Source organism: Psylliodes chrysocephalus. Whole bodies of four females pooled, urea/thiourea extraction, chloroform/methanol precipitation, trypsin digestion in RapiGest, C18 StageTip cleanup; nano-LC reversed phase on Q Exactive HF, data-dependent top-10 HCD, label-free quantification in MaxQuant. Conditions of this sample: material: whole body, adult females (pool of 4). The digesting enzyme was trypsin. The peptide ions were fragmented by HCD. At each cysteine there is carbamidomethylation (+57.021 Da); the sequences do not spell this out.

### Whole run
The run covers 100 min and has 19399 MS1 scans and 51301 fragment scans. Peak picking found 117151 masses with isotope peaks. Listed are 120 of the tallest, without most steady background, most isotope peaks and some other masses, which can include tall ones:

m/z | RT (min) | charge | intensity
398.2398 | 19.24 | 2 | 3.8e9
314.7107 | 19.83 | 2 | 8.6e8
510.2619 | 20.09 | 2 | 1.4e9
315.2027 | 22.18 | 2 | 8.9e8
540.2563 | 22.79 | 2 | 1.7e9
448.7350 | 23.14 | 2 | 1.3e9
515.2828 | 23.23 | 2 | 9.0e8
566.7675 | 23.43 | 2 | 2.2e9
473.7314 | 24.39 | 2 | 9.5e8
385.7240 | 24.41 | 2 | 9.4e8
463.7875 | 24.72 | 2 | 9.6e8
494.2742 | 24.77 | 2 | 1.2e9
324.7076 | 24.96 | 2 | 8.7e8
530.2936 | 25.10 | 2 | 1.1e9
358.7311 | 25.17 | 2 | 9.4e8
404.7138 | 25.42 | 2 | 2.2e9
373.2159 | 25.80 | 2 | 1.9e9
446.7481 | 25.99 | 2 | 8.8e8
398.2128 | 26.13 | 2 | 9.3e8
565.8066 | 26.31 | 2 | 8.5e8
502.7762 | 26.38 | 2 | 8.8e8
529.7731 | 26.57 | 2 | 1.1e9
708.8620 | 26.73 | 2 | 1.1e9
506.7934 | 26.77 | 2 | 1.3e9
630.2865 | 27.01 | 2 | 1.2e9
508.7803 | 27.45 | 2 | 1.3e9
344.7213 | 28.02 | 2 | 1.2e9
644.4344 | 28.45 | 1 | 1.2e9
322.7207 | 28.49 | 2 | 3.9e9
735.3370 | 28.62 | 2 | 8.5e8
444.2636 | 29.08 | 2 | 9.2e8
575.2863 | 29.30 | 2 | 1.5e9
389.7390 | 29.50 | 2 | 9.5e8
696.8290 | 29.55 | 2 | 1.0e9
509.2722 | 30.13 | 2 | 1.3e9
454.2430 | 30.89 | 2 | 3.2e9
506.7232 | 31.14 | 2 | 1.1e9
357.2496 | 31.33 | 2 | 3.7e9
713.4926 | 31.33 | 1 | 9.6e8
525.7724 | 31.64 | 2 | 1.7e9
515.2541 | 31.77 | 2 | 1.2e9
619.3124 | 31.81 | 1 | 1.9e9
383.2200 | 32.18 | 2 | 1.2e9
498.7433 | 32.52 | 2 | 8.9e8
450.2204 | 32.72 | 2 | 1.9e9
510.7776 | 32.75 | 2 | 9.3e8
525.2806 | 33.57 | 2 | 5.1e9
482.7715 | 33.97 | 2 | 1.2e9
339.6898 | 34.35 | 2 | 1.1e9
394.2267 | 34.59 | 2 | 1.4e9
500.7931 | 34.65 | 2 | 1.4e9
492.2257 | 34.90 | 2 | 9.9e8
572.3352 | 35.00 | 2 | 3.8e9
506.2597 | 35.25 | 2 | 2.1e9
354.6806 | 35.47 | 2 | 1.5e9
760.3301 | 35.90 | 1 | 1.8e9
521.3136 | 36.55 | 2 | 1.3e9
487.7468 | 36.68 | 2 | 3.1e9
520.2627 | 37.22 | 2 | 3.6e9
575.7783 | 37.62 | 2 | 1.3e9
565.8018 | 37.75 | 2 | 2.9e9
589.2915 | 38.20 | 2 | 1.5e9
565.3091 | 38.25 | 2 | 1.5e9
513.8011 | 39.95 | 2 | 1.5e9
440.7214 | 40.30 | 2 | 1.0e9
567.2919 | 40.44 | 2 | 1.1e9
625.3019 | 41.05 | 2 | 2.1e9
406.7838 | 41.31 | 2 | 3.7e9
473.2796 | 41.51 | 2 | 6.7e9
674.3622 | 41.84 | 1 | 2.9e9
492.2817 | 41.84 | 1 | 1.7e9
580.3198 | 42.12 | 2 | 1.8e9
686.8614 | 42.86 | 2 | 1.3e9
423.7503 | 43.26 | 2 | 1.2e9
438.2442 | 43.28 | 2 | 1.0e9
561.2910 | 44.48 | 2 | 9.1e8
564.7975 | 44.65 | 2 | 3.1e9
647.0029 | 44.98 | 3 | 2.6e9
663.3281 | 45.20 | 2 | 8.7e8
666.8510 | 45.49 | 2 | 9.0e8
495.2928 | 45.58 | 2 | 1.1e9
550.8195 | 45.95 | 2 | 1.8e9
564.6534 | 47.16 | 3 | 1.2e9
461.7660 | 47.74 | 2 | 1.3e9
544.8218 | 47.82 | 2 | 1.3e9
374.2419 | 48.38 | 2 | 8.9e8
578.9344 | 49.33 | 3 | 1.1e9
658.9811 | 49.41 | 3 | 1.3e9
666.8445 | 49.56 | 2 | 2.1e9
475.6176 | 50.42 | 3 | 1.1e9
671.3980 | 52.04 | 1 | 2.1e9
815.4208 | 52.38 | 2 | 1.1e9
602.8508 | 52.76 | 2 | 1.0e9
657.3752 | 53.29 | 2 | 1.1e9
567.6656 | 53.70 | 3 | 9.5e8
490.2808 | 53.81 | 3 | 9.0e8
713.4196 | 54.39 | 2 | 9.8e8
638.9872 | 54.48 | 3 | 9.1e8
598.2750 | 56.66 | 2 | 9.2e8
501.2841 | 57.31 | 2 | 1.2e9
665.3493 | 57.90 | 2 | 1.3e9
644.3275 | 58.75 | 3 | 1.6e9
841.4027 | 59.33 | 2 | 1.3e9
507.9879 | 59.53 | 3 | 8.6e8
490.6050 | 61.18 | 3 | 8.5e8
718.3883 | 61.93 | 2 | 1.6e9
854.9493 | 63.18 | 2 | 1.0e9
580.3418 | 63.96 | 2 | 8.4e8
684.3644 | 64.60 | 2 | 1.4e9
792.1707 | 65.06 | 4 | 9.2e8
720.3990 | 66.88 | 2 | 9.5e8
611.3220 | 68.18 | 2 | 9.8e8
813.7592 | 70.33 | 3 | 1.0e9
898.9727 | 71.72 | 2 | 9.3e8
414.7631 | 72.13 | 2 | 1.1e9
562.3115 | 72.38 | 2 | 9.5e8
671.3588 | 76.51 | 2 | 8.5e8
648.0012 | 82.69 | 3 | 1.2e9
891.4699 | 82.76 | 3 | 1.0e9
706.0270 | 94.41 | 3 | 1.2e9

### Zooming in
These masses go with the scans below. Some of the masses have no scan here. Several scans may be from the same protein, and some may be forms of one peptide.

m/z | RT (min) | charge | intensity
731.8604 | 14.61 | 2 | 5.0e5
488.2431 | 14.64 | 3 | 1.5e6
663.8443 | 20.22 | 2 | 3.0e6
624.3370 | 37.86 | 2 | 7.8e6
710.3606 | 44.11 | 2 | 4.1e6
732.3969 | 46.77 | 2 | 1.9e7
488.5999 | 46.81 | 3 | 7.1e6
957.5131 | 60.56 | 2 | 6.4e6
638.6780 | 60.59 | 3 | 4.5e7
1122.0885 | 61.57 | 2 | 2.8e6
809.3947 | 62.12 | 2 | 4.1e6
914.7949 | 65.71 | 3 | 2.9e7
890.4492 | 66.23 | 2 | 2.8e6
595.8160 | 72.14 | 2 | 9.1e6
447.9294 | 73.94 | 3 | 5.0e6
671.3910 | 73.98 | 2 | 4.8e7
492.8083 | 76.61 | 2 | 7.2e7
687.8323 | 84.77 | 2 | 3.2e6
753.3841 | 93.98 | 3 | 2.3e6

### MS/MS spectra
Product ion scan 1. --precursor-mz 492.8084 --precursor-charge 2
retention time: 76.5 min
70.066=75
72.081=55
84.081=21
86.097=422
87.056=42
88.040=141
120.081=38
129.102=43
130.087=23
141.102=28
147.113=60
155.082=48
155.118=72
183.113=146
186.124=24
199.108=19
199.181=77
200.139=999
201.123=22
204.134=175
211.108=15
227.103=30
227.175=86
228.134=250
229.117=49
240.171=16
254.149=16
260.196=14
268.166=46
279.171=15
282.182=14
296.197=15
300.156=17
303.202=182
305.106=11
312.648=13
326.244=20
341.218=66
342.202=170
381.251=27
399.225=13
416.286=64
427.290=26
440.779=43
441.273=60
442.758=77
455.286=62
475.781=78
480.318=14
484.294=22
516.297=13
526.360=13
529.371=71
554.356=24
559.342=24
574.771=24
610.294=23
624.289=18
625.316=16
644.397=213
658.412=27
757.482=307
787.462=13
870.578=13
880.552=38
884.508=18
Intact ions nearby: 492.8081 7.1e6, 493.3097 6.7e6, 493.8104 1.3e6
Candidate: NLLDLLVGK (99%)
From: DRBM domain-containing protein (PSYICH_LOCUS886, A0A9P0G787)
Explained peaks: y(1) 147.113; y(2) 204.134; y(3) 303.202; y(4) 416.286; y(5) 529.371; y(6) 644.397; y(7) 757.482; b(2) 228.134; b(3) 341.218; y(1)-H2O 129.102; y(1)-NH3 130.087; y(2)-H2O 186.124; b(2)-NH3 211.108; a(1) 87.056; a(2) 200.139; prec-NH3++ 484.294; internal LL-CO 199.181; internal LD-CO 201.123; internal LL 227.175; internal LD 229.117; internal LLV 326.244; internal LLD 342.202; internal DLLV 441.273; internal LLDL 455.286; imm(V) 72.081; imm(K-NH3) 84.081; imm(L/I) 86.097; imm(D) 88.040

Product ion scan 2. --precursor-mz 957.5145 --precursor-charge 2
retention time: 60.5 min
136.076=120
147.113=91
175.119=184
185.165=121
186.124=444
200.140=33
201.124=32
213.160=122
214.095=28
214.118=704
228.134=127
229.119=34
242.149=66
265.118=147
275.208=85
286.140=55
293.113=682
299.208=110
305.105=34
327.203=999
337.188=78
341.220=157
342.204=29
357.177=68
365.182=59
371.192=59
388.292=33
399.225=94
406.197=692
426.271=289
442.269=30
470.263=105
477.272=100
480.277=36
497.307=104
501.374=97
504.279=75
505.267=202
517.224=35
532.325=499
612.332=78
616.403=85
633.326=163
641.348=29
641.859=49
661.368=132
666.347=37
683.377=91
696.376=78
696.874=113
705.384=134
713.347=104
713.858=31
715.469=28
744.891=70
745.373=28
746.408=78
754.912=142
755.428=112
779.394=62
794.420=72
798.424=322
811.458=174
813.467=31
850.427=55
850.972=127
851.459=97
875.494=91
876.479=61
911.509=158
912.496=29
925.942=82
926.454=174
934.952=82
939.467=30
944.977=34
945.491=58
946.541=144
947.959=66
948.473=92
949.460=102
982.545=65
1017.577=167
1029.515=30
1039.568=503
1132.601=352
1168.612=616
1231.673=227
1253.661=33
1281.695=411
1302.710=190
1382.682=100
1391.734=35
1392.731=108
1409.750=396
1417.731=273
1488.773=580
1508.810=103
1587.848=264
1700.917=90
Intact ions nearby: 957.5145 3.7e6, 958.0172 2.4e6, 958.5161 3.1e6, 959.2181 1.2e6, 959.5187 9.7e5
Candidate: YELVQIEGAIHEPIFR (99%)
From: DRBM domain-containing protein (PSYICH_LOCUS886, A0A9P0G787)
Explained peaks: y(1) 175.119; y(4) 532.325; y(5) 661.368; y(6) 798.424; y(7) 911.509; y(8) 982.545; y(9) 1039.568; y(10) 1168.612; y(11) 1281.695; y(11)++ 641.348; y(12) 1409.750; y(12)++ 705.384; y(13) 1508.810; y(13)++ 754.912; y(14)++ 811.458; b(2) 293.113; b(3) 406.197; b(4) 505.267; b(5) 633.326; b(6) 746.408; b(11) 1253.661; b(12) 1382.682; y(12)-H2O 1391.734; y(12)-NH3 1392.731; y(12)-H2O++ 696.376; y(12)-NH3++ 696.874; a(2) 265.118; a(4) 477.272; internal LV-CO 185.165; internal VQ-CO 200.140; internal LV 213.160; internal VQ 228.134; internal QI 242.149; internal LVQ 341.220; internal ELV 342.204; internal QIE 371.192; internal ELVQ 470.263; imm(Y) 136.076
Probable second peptide in the scan: NVLVADAVDAACVDLLKK/2 at m/z 957.52, with y(1) 147.113; b(2) 214.118; y(2) 275.208; b(3) 327.203; y(3) 388.292; b(4) 426.271; b(5) 497.307; y(4) 501.374; b(6) 612.332; y(5) 616.403; b(7) 683.377; y(6) 715.469; y(8) 946.541; y(9) 1017.577; y(10) 1132.601; y(11) 1231.673; y(12) 1302.710; y(13) 1417.731; y(14) 1488.773; y(15) 1587.848; y(16) 1700.917

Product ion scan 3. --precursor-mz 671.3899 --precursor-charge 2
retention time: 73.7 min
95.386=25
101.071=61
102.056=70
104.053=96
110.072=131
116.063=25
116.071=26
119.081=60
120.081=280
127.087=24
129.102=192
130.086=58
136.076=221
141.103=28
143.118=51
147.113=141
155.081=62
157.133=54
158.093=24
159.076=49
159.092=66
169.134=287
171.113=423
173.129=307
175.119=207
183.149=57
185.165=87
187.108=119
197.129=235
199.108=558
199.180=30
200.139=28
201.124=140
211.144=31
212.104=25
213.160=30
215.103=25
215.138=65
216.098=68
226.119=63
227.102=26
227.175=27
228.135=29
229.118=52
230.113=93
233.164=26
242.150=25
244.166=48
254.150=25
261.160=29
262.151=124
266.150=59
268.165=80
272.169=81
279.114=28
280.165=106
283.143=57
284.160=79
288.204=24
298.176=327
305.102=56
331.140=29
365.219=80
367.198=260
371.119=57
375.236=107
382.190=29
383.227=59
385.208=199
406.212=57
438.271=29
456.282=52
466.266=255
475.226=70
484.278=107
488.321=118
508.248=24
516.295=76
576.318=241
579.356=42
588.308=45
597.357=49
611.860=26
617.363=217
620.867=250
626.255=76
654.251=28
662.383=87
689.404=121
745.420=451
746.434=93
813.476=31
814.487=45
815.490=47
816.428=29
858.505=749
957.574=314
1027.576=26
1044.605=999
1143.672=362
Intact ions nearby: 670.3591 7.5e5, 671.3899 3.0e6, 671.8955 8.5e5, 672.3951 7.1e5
Candidate: TPVSVLQELLSR (99%)
From: DRBM domain-containing protein (PSYICH_LOCUS886, A0A9P0G787)
Explained peaks: y(1) 175.119; y(2) 262.151; y(3) 375.236; y(4) 488.321; y(5) 617.363; y(6) 745.420; y(7) 858.505; y(8) 957.574; y(9) 1044.605; y(10) 1143.672; y(11)++ 620.867; b(2) 199.108; b(3) 298.176; b(4) 385.208; b(5) 484.278; b(6) 597.357; y(1)-NH3 158.093; y(9)-NH3 1027.576; y(11)-H2O++ 611.860; b(3)-H2O 280.165; b(4)-H2O 367.198; b(5)-H2O 466.266; b(6)-H2O 579.356; a(2) 171.113; a(5) 456.282; prec-H2O++ 662.383; internal PV-CO 169.134; internal LS-CO 173.129; internal VL-CO 185.165; internal VS 187.108; internal PV 197.129; internal LL-CO 199.180; internal LS 201.124; internal VL 213.160; internal LL 227.175; internal LQ 242.150; internal PVS-H2O 266.150; internal PVS 284.160; internal PVSV 383.227; imm(Q) 101.071; imm(E) 102.056

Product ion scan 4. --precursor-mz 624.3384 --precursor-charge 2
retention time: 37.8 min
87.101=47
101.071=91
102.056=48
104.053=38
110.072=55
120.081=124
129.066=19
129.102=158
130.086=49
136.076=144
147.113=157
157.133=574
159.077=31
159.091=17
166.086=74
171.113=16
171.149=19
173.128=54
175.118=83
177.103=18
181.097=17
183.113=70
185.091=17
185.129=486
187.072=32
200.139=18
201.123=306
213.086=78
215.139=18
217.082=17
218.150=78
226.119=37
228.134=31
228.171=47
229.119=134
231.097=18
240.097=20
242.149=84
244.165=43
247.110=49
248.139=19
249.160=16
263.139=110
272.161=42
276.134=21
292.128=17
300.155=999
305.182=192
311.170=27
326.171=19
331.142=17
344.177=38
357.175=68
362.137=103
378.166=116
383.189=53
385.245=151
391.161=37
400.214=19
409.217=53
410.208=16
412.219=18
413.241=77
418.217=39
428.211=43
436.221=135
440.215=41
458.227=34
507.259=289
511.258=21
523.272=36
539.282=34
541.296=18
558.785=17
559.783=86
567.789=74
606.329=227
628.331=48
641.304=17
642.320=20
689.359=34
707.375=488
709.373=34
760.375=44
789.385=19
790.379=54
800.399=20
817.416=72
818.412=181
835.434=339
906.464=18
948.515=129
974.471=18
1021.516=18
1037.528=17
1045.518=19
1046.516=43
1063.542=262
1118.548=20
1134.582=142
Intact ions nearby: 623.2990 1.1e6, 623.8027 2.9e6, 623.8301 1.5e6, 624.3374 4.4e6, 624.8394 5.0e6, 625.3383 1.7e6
Candidate: LADLQTVAMSAK (99%)
From: DRBM domain-containing protein (PSYICH_LOCUS886, A0A9P0G787)
Explained peaks: y(1) 147.113; y(2) 218.150; y(3) 305.182; y(4) 436.221; y(5) 507.259; y(6) 606.329; y(7) 707.375; y(8) 835.434; y(8)++ 418.217; y(9) 948.515; y(10) 1063.542; y(11) 1134.582; y(11)++ 567.789; b(2) 185.129; b(3) 300.155; b(4) 413.241; b(5) 541.296; y(1)-H2O 129.102; y(1)-NH3 130.086; y(2)-H2O 200.139; y(2)-NH3 201.123; y(7)-H2O 689.359; y(8)-H2O 817.416; y(8)-NH3 818.412; y(8)-H2O++ 409.217; y(10)-NH3 1046.516; y(10)-H2O++ 523.272; y(11)-H2O++ 558.785; a(2) 157.133; a(3) 272.161; a(4) 385.245; internal SA 159.077; internal VA 171.113; internal AD 187.072; internal DL 229.119; internal LQ 242.149; internal DLQ 357.175; internal ADLQ 428.211; internal DLQT 458.227; imm(Q) 101.071; imm(M) 104.053

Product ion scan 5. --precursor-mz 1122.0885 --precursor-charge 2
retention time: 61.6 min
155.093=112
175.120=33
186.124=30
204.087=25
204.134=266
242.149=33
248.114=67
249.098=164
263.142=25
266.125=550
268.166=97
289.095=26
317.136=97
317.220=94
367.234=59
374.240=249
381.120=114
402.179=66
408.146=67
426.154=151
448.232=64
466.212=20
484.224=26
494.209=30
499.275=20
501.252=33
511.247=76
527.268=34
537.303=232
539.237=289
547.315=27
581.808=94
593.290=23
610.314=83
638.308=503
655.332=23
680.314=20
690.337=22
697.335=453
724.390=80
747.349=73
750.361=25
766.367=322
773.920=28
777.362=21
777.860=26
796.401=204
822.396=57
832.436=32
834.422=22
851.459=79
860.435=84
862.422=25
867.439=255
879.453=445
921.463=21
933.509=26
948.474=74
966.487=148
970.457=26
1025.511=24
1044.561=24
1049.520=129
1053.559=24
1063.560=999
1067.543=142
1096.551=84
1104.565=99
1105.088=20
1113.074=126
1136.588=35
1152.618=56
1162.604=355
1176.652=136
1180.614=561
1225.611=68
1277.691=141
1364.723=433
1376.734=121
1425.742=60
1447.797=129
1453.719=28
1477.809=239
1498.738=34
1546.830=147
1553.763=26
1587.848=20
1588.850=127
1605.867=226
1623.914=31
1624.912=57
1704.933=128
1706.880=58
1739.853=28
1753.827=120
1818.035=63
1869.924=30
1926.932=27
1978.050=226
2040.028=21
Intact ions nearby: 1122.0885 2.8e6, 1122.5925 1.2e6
Candidate: HQCLVQLSTLPVAVCYGIGK (99%)
From: DRBM domain-containing protein (PSYICH_LOCUS886, A0A9P0G787)
Explained peaks: y(2) 204.134; y(3) 317.220; y(4) 374.240; y(5) 537.303; y(6) 697.335; y(7) 796.401; y(8) 867.439; y(10) 1063.560; y(11) 1176.652; y(13) 1364.723; y(14) 1477.809; y(15) 1605.867; y(16) 1704.933; y(17) 1818.035; y(18) 1978.050; y(19)++ 1053.559; b(2) 266.125; b(3) 426.154; b(4) 539.237; b(5) 638.308; b(6) 766.367; b(7) 879.453; b(8) 966.487; b(10) 1180.614; b(12) 1376.734; b(13)++ 724.390; b(14) 1546.830; b(14)++ 773.920; b(15) 1706.880; b(16) 1869.924; b(18) 2040.028; y(2)-H2O 186.124; y(6)-NH3 680.314; y(15)-H2O 1587.848; y(15)-NH3 1588.850; y(19)-H2O++ 1044.561; b(2)-H2O 248.114; b(2)-NH3 249.098; b(3)-H2O 408.146; b(7)-NH3 862.422; b(8)-H2O 948.474; b(9)-H2O 1049.520; b(10)-H2O 1162.604; b(10)-H2O++ 581.808; a(4) 511.247; a(5) 610.314; a(7) 851.459; a(10) 1152.618; prec-H2O++ 1113.074; internal QL 242.149; internal PVA 268.166; internal QC 289.095; internal PVAV 367.234; internal CYG 381.120; internal QCL 402.179; internal AVCY 494.209; internal QCLV 501.252; internal PVAVC 527.268

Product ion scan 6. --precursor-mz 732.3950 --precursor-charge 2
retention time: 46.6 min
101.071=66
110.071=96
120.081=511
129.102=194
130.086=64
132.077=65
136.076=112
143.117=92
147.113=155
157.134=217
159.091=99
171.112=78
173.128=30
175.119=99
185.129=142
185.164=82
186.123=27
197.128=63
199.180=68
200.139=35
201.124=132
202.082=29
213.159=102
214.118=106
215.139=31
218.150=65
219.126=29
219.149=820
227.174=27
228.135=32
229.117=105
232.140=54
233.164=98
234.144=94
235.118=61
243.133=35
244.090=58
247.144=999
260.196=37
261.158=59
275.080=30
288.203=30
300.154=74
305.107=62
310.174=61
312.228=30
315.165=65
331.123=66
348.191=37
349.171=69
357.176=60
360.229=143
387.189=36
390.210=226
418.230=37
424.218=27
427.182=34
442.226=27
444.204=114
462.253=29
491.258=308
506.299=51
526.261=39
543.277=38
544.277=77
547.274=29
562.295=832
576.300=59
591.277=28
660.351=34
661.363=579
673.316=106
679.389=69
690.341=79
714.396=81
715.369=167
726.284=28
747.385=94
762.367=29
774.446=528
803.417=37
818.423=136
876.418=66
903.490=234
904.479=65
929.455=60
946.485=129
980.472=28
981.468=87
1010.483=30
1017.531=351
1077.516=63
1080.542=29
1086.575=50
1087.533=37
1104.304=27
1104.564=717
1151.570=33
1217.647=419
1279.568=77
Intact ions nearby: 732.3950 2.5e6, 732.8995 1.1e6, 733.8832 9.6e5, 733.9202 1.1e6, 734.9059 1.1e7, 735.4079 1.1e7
Candidate: VFLSNELVATGTGR (99%)
From: DRBM domain-containing protein (PSYICH_LOCUS886, A0A9P0G787)
Explained peaks: y(1) 175.119; y(2) 232.140; y(4) 390.210; y(5) 491.258; y(6) 562.295; y(7) 661.363; y(8) 774.446; y(9) 903.490; y(10) 1017.531; y(11) 1104.564; y(12) 1217.647; b(2) 247.144; b(3) 360.229; b(6) 690.341; y(11)-NH3 1087.533; b(5)-NH3 544.277; b(6)-NH3 673.316; a(2) 219.149; internal VA-CO 143.117; internal VA 171.112; internal LS-CO 173.128; internal LV-CO 185.164; internal LS 201.124; internal SN 202.082; internal LV 213.159; internal EL-CO 215.139; internal FL-CO 233.164; internal EL 243.133; internal NE 244.090; internal FL 261.158; internal LSN 315.165; internal SNE 331.123; internal FLS 348.191; internal NEL 357.176; imm(F) 120.081

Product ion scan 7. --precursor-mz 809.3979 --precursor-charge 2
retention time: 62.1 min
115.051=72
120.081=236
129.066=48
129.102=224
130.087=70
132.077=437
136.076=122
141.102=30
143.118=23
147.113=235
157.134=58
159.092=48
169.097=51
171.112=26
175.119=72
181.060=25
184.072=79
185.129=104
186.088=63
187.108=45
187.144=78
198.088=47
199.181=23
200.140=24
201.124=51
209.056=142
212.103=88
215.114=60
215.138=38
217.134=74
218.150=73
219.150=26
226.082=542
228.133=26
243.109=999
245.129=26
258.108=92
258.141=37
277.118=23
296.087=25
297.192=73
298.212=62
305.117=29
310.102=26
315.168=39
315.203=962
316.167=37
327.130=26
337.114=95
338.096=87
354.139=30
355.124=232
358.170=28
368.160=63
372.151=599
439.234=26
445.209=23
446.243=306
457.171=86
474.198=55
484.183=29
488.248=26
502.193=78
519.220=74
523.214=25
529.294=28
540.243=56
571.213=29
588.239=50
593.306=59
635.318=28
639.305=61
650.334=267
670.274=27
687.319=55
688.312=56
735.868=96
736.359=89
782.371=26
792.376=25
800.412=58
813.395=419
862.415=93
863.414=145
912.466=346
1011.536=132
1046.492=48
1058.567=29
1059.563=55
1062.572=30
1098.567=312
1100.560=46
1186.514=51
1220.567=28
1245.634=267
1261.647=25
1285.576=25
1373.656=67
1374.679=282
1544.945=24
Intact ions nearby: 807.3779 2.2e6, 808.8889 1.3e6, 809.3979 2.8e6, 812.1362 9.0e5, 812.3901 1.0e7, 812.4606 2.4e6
Candidate: NQEFSVVYGFMPAK with an M+1 precursor (99%)
From: Eukaryotic translation initiation factor 2A (PSYICH_LOCUS9688, A0A9P0CVC7)
Explained peaks: y(1) 147.113; y(2) 218.150; y(3) 315.203; y(4) 446.243; y(5) 593.306; y(6) 650.334; y(7) 813.395; y(8) 912.466; y(9) 1011.536; y(10) 1098.567; y(11) 1245.634; y(12) 1374.679; b(2) 243.109; b(3) 372.151; b(4) 519.220; y(1)-H2O 129.102; y(1)-NH3 130.087; y(2)-H2O 200.140; y(2)-NH3 201.124; y(3)-H2O 297.192; b(2)-NH3 226.082; b(3)-H2O 354.139; b(3)-NH3 355.124; b(4)-NH3 502.193; b(5)-H2O 588.239; a(2) 215.114; internal PA-CO 141.102; internal PA 169.097; internal SV 187.108; internal QE 258.108; internal EF 277.118; internal YGF 368.160; imm(F) 120.081; imm(Y) 136.076

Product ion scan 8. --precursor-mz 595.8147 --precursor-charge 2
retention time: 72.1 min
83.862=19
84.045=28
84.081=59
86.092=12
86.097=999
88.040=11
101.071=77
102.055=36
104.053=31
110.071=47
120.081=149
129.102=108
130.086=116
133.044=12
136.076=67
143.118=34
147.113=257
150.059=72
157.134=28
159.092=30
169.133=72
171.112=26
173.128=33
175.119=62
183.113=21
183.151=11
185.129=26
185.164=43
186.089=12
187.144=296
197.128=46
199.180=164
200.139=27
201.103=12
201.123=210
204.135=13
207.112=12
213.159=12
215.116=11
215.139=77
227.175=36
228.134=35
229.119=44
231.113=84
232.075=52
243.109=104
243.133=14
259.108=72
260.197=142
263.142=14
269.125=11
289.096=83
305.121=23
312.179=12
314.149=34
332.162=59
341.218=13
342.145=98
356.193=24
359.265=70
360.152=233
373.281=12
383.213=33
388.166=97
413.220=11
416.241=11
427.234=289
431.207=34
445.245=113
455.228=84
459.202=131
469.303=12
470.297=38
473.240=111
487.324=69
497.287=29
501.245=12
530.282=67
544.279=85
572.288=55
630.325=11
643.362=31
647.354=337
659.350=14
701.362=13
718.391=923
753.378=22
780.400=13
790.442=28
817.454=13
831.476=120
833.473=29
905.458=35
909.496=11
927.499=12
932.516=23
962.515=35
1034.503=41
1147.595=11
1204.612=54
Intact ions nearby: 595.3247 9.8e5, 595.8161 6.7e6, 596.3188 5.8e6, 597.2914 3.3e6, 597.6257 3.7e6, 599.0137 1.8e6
Candidate: (pyro)-QFTIACQVLK (99%)
From: DRBM domain-containing protein (PSYICH_LOCUS886, A0A9P0G787)
Explained peaks: y(1) 147.113; y(2) 260.197; y(3) 359.265; y(4) 487.324; y(5) 647.354; y(6) 718.391; y(7) 831.476; y(7)++ 416.241; y(8) 932.516; b(2) 259.108; b(3) 360.152; b(4) 473.240; b(5) 544.279; y(1)-H2O 129.102; y(1)-NH3 130.086; y(4)-NH3 470.297; y(5)-NH3 630.325; y(6)-NH3 701.362; b(3)-H2O 342.145; b(4)-H2O 455.228; a(1) 84.045; a(2) 231.113; a(3) 332.162; a(4) 445.245; internal IA-CO 157.134; internal IA 185.129; internal VL-CO 185.164; internal TI-CO 187.144; internal TI-H2O 197.128; internal QV-CO 200.139; internal VL 213.159; internal TI 215.139; internal QV 228.134; internal AC 232.075; internal CQ 289.096; internal QVL 341.218; internal CQV 388.166; internal ACQV 459.202; imm(K-NH3) 84.081; imm(L/I) 86.097; imm(Q) 101.071; imm(F) 120.081; imm(C(cam)) 133.044

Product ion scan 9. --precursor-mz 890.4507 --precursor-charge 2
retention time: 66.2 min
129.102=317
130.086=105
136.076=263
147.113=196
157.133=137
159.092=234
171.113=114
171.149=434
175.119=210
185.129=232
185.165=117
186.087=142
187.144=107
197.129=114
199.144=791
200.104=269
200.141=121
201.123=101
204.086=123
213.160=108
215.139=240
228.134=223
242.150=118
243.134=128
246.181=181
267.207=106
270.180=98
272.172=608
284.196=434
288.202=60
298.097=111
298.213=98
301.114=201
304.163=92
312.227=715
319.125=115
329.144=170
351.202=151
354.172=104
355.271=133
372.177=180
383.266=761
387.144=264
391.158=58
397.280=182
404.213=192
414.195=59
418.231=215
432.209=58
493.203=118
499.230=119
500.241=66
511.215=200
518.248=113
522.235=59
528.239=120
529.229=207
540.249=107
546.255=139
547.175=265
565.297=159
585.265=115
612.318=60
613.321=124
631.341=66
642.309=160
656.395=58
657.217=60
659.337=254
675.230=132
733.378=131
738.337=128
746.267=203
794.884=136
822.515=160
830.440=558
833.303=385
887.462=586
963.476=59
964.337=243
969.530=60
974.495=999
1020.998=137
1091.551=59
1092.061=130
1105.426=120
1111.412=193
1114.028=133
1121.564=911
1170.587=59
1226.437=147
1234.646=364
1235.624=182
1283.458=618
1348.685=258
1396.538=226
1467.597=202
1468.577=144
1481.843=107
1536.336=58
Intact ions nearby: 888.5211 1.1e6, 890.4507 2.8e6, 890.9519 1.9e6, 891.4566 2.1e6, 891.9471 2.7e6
Candidate: SSSGLNLFSGPPAFGDVK (99%)
From: Eukaryotic translation initiation factor 2A (PSYICH_LOCUS9688, A0A9P0CVC7)
Explained peaks: y(1) 147.113; y(2) 246.181; y(4) 418.231; y(5) 565.297; y(8) 830.440; y(9) 887.462; y(10) 974.495; y(11) 1121.564; y(12) 1234.646; y(13) 1348.685; b(4) 319.125; b(5) 432.209; b(6) 546.255; b(7) 659.337; y(1)-H2O 129.102; y(1)-NH3 130.086; b(4)-H2O 301.114; b(5)-H2O 414.195; b(6)-H2O 528.239; b(6)-NH3 529.229; b(7)-NH3 642.309; a(5) 404.213; a(7) 631.341; internal PPAFGD 585.265

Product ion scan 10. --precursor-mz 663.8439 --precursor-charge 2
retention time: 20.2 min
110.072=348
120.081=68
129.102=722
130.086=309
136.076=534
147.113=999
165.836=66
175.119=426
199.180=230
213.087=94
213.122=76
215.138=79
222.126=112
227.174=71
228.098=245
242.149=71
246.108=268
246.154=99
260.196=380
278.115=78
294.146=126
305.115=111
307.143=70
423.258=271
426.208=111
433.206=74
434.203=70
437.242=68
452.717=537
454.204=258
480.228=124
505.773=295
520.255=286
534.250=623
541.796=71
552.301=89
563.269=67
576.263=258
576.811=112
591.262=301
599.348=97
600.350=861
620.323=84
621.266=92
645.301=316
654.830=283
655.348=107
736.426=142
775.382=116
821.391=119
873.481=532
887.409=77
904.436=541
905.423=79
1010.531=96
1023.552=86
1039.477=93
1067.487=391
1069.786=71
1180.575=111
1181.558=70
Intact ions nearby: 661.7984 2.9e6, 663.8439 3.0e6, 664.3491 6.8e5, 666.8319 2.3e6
Candidate: SSAAHHALEYLK (99%)
From: DRBM domain-containing protein (PSYICH_LOCUS886, A0A9P0G787)
Explained peaks: y(1) 147.113; y(2) 260.196; y(3) 423.258; y(4) 552.301; y(6) 736.426; y(7) 873.481; y(7)++ 437.242; y(8) 1010.531; y(8)++ 505.773; y(10)++ 576.811; y(11)++ 620.323; b(3) 246.108; b(5) 454.204; b(6) 591.262; b(8) 775.382; b(9) 904.436; b(9)++ 452.717; b(10) 1067.487; b(10)++ 534.250; b(11) 1180.575; y(1)-H2O 129.102; y(1)-NH3 130.086; b(3)-H2O 228.098; a(5) 426.208; a(6) 563.269; prec-H2O++ 654.830; imm(H) 110.072; imm(Y) 136.076

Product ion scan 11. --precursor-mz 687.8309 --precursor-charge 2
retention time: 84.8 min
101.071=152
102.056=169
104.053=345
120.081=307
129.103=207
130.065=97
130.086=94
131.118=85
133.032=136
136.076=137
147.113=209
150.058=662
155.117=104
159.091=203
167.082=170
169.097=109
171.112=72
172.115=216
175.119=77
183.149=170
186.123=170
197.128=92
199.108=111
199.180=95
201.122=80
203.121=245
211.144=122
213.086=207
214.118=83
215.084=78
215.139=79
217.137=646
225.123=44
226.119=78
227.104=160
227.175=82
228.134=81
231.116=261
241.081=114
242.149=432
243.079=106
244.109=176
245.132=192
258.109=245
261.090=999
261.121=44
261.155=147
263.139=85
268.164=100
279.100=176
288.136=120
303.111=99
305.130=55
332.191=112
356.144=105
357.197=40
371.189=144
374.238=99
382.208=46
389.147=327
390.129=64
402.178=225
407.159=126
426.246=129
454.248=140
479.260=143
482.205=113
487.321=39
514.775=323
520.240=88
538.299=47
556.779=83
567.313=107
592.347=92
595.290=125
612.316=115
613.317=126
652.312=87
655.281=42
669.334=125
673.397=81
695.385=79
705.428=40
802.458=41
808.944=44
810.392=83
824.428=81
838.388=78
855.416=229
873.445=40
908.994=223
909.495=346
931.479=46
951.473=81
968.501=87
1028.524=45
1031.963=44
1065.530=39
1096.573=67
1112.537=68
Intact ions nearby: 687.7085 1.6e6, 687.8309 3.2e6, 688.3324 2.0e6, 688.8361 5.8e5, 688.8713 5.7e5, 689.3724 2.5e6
Candidate: VMGNPIGWLQEM (99%)
From: DRBM domain-containing protein (PSYICH_LOCUS886, A0A9P0G787)
Explained peaks: y(1) 150.058; y(2) 279.100; y(3) 407.159; y(4) 520.240; b(2) 231.116; b(3) 288.136; b(4) 402.178; b(6) 612.316; b(7) 669.334; b(8) 855.416; b(9) 968.501; y(2)-H2O 261.090; y(3)-H2O 389.147; y(3)-NH3 390.129; b(5)-NH3 482.205; b(6)-NH3 595.290; b(7)-NH3 652.312; b(8)-NH3 838.388; b(9)-NH3 951.473; a(2) 203.121; internal PIG 268.164; internal MGN 303.111; internal LQE 371.189; internal GNPI 382.208; internal PIGWLQ 695.385; imm(Q) 101.071; imm(E) 102.056; imm(M) 104.053; imm(W) 159.091

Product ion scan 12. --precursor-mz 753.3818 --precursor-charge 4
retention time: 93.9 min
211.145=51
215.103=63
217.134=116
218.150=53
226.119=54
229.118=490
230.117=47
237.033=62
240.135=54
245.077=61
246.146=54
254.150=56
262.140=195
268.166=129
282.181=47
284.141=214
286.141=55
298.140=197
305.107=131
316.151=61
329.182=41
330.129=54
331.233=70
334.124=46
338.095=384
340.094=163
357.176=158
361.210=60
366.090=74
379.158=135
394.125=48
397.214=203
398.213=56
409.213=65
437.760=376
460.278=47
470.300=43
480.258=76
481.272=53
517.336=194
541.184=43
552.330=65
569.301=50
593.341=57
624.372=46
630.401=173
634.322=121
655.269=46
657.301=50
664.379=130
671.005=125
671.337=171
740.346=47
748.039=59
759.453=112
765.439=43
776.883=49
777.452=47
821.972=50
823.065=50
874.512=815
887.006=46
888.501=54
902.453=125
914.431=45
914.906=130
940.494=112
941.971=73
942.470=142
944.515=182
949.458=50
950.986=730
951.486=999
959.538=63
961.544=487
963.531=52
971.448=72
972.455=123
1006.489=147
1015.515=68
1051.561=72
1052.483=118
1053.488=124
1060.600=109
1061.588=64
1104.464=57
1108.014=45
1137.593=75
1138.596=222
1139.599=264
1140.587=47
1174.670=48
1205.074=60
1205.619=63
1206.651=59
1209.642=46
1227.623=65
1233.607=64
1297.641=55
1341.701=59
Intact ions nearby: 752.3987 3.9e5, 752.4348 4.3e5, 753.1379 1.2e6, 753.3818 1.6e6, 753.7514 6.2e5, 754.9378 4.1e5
Candidate: DLSVYDDVDVDELLDKLTAEEISVLAK with an M+3 precursor (90%)
From: Tropomodulin (PSYICH_LOCUS10988, A0A9P0GF19)
Explained peaks: y(2) 218.150; y(3) 331.233; y(5) 517.336; y(7) 759.453; y(8) 888.501; y(9) 959.538; y(10) 1060.600; y(14)++ 765.439; y(15)++ 821.972; b(2) 229.118; b(3) 316.151; b(3)-H2O 298.140; b(4)-H2O 397.214

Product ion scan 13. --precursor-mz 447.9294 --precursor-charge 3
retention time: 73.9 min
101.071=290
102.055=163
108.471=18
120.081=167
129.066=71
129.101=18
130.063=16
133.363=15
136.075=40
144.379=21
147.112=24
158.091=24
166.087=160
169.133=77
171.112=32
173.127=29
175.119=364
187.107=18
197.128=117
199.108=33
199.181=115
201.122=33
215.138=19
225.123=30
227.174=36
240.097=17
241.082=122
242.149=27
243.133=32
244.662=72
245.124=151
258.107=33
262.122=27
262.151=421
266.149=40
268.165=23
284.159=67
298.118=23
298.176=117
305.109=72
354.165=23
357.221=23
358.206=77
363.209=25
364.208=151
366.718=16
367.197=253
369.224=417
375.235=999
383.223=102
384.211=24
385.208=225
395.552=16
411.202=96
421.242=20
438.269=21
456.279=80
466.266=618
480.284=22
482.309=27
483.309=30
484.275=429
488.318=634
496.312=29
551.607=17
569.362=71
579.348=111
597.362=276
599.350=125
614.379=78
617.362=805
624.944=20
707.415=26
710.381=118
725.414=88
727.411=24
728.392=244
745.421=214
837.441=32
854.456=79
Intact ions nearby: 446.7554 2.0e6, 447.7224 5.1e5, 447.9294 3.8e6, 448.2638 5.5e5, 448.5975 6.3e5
Same neutral mass as scan 3, at another charge and at about the same time. The peaks in common include scan 3's b(5), b(6), y(1), y(2), y(3), y(4), y(5) and y(6).
Candidate: TPVSVLQELLSR (99%)
From: DRBM domain-containing protein (PSYICH_LOCUS886, A0A9P0G787)
Explained peaks: y(1) 175.119; y(2) 262.151; y(3) 375.235; y(4) 488.318; y(4)++ 244.662; y(5) 617.362; y(6) 745.421; b(2) 199.108; b(3) 298.176; b(4) 385.208; b(5) 484.275; b(6) 597.362; b(7) 725.414; b(8) 854.456; y(1)-NH3 158.091; y(2)-NH3 245.124; y(3)-H2O 357.221; y(3)-NH3 358.206; y(5)-H2O 599.350; y(6)-H2O 727.411; y(6)-NH3 728.392; y(6)-H2O++ 364.208; y(7)-NH3++ 421.242; b(4)-H2O 367.197; b(5)-H2O 466.266; b(6)-H2O 579.348; b(7)-H2O 707.415; b(8)-NH3 837.441; a(2) 171.112; a(5) 456.279; a(6) 569.362; internal PV-CO 169.133; internal LS-CO 173.127; internal VS 187.107; internal PV 197.128; internal LL-CO 199.181; internal LS 201.122; internal EL-CO 215.138; internal EL-H2O 225.123; internal LL 227.174; internal QE-H2O 240.097; internal LQ 242.149; internal EL 243.133; internal QE 258.107; internal PVS-H2O 266.149; internal PVS 284.159; internal PVSVL 496.312; imm(Q) 101.071; imm(E) 102.055

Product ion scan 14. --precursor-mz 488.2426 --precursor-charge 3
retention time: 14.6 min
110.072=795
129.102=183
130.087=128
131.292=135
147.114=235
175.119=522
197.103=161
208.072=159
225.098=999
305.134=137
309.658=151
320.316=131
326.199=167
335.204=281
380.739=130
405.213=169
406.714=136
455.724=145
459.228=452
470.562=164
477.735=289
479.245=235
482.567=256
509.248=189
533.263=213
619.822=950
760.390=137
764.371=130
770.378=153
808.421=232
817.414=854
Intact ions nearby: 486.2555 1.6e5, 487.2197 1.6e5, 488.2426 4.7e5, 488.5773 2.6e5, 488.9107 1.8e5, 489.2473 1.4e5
Candidate: SHGNLHGNLQTER (99%)
From: DRBM domain-containing protein (PSYICH_LOCUS886, A0A9P0G787)
Explained peaks: y(1) 175.119; y(3) 405.213; y(4) 533.263; y(6) 760.390; y(7) 817.414; y(8)++ 477.735; y(11)++ 619.822; y(12)+++ 459.228; b(2) 225.098; b(5) 509.248; a(2) 197.103; prec-NH3+++ 482.567; imm(H) 110.072

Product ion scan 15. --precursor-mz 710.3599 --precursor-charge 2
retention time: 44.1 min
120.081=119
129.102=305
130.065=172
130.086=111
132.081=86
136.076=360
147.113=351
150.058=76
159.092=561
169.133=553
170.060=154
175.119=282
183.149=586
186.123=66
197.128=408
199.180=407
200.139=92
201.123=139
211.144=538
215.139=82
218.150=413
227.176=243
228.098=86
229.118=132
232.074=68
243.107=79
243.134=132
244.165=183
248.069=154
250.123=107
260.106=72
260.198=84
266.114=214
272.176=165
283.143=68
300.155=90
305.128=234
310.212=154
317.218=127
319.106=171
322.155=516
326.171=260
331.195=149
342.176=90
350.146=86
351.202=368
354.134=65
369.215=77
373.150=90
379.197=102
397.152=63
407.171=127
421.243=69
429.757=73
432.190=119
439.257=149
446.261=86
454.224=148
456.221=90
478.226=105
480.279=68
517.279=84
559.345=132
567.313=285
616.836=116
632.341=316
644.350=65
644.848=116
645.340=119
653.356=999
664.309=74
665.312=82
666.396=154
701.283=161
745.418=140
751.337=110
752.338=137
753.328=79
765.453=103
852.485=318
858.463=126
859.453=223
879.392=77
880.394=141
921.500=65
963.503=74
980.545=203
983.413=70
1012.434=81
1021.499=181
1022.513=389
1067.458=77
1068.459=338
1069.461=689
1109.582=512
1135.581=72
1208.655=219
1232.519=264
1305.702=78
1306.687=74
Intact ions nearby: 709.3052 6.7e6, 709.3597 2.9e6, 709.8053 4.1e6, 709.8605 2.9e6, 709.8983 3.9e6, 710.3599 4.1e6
Candidate: EGPIYNVQWSPK with an M+2 precursor (85%); something else (15%)
From: Eukaryotic translation initiation factor 2A (PSYICH_LOCUS9688, A0A9P0CVC7)
Explained peaks: y(1) 147.113; y(2) 244.165; y(3) 331.195; y(4) 517.279; y(5) 645.340; y(7) 858.463; y(8) 1021.499; y(11)++ 644.848; y(1)-H2O 129.102; y(1)-NH3 130.086; b(3)-H2O 266.114; b(4)-H2O 379.197; imm(Y) 136.076; imm(W) 159.092

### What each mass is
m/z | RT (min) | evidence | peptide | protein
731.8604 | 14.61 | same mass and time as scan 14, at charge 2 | SHGNLHGNLQTER | DRBM domain-containing protein (A0A9P0G787)
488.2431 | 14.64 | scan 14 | SHGNLHGNLQTER | DRBM domain-containing protein (A0A9P0G787)
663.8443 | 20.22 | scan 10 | SSAAHHALEYLK | DRBM domain-containing protein (A0A9P0G787)
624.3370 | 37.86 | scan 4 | LADLQTVAMSAK | DRBM domain-containing protein (A0A9P0G787)
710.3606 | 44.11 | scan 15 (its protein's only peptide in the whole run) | EGPIYNVQWSPK with an M+2 precursor | Eukaryotic translation initiation factor 2A (A0A9P0CVC7) (rests on one peptide)
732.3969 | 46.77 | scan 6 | VFLSNELVATGTGR | DRBM domain-containing protein (A0A9P0G787)
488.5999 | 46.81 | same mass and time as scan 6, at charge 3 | VFLSNELVATGTGR | DRBM domain-containing protein (A0A9P0G787)
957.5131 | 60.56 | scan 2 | YELVQIEGAIHEPIFR | DRBM domain-containing protein (A0A9P0G787)
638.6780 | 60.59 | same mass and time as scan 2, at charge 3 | YELVQIEGAIHEPIFR | DRBM domain-containing protein (A0A9P0G787)
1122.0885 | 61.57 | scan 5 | HQCLVQLSTLPVAVCYGIGK | DRBM domain-containing protein (A0A9P0G787)
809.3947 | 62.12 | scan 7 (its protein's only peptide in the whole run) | NQEFSVVYGFMPAK with an M+1 precursor | Eukaryotic translation initiation factor 2A (A0A9P0CVC7) (rests on one peptide)
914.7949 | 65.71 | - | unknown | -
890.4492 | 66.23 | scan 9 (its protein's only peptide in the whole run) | SSSGLNLFSGPPAFGDVK | Eukaryotic translation initiation factor 2A (A0A9P0CVC7) (rests on one peptide)
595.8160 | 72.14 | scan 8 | (pyro)-QFTIACQVLK | DRBM domain-containing protein (A0A9P0G787)
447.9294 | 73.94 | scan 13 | TPVSVLQELLSR | DRBM domain-containing protein (A0A9P0G787)
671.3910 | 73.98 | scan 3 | TPVSVLQELLSR | DRBM domain-containing protein (A0A9P0G787)
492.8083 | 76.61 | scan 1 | NLLDLLVGK | DRBM domain-containing protein (A0A9P0G787)
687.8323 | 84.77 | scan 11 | VMGNPIGWLQEM | DRBM domain-containing protein (A0A9P0G787)
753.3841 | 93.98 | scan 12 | DLSVYDDVDVDELLDKLTAEEISVLAK with an M+3 precursor | Tropomodulin (A0A9P0GF19)

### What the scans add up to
- Scans 1, 2, 3, 4, 5, 6, 8, 10, 11, 13 and 14: 10 peptides of DRBM domain-containing protein (PSYICH_LOCUS886, A0A9P0G787). These scans cover residues 32-44, 66-77, 84-99, 102-115, 127-135, 165-176, 200-209, 299-310, 343-362 and 369-380 of its 385 residues.
- Scans 7, 9 and 15: 3 peptides of Eukaryotic translation initiation factor 2A (PSYICH_LOCUS9688, A0A9P0CVC7). These scans cover residues 9-26 and 269-294 of its 567 residues.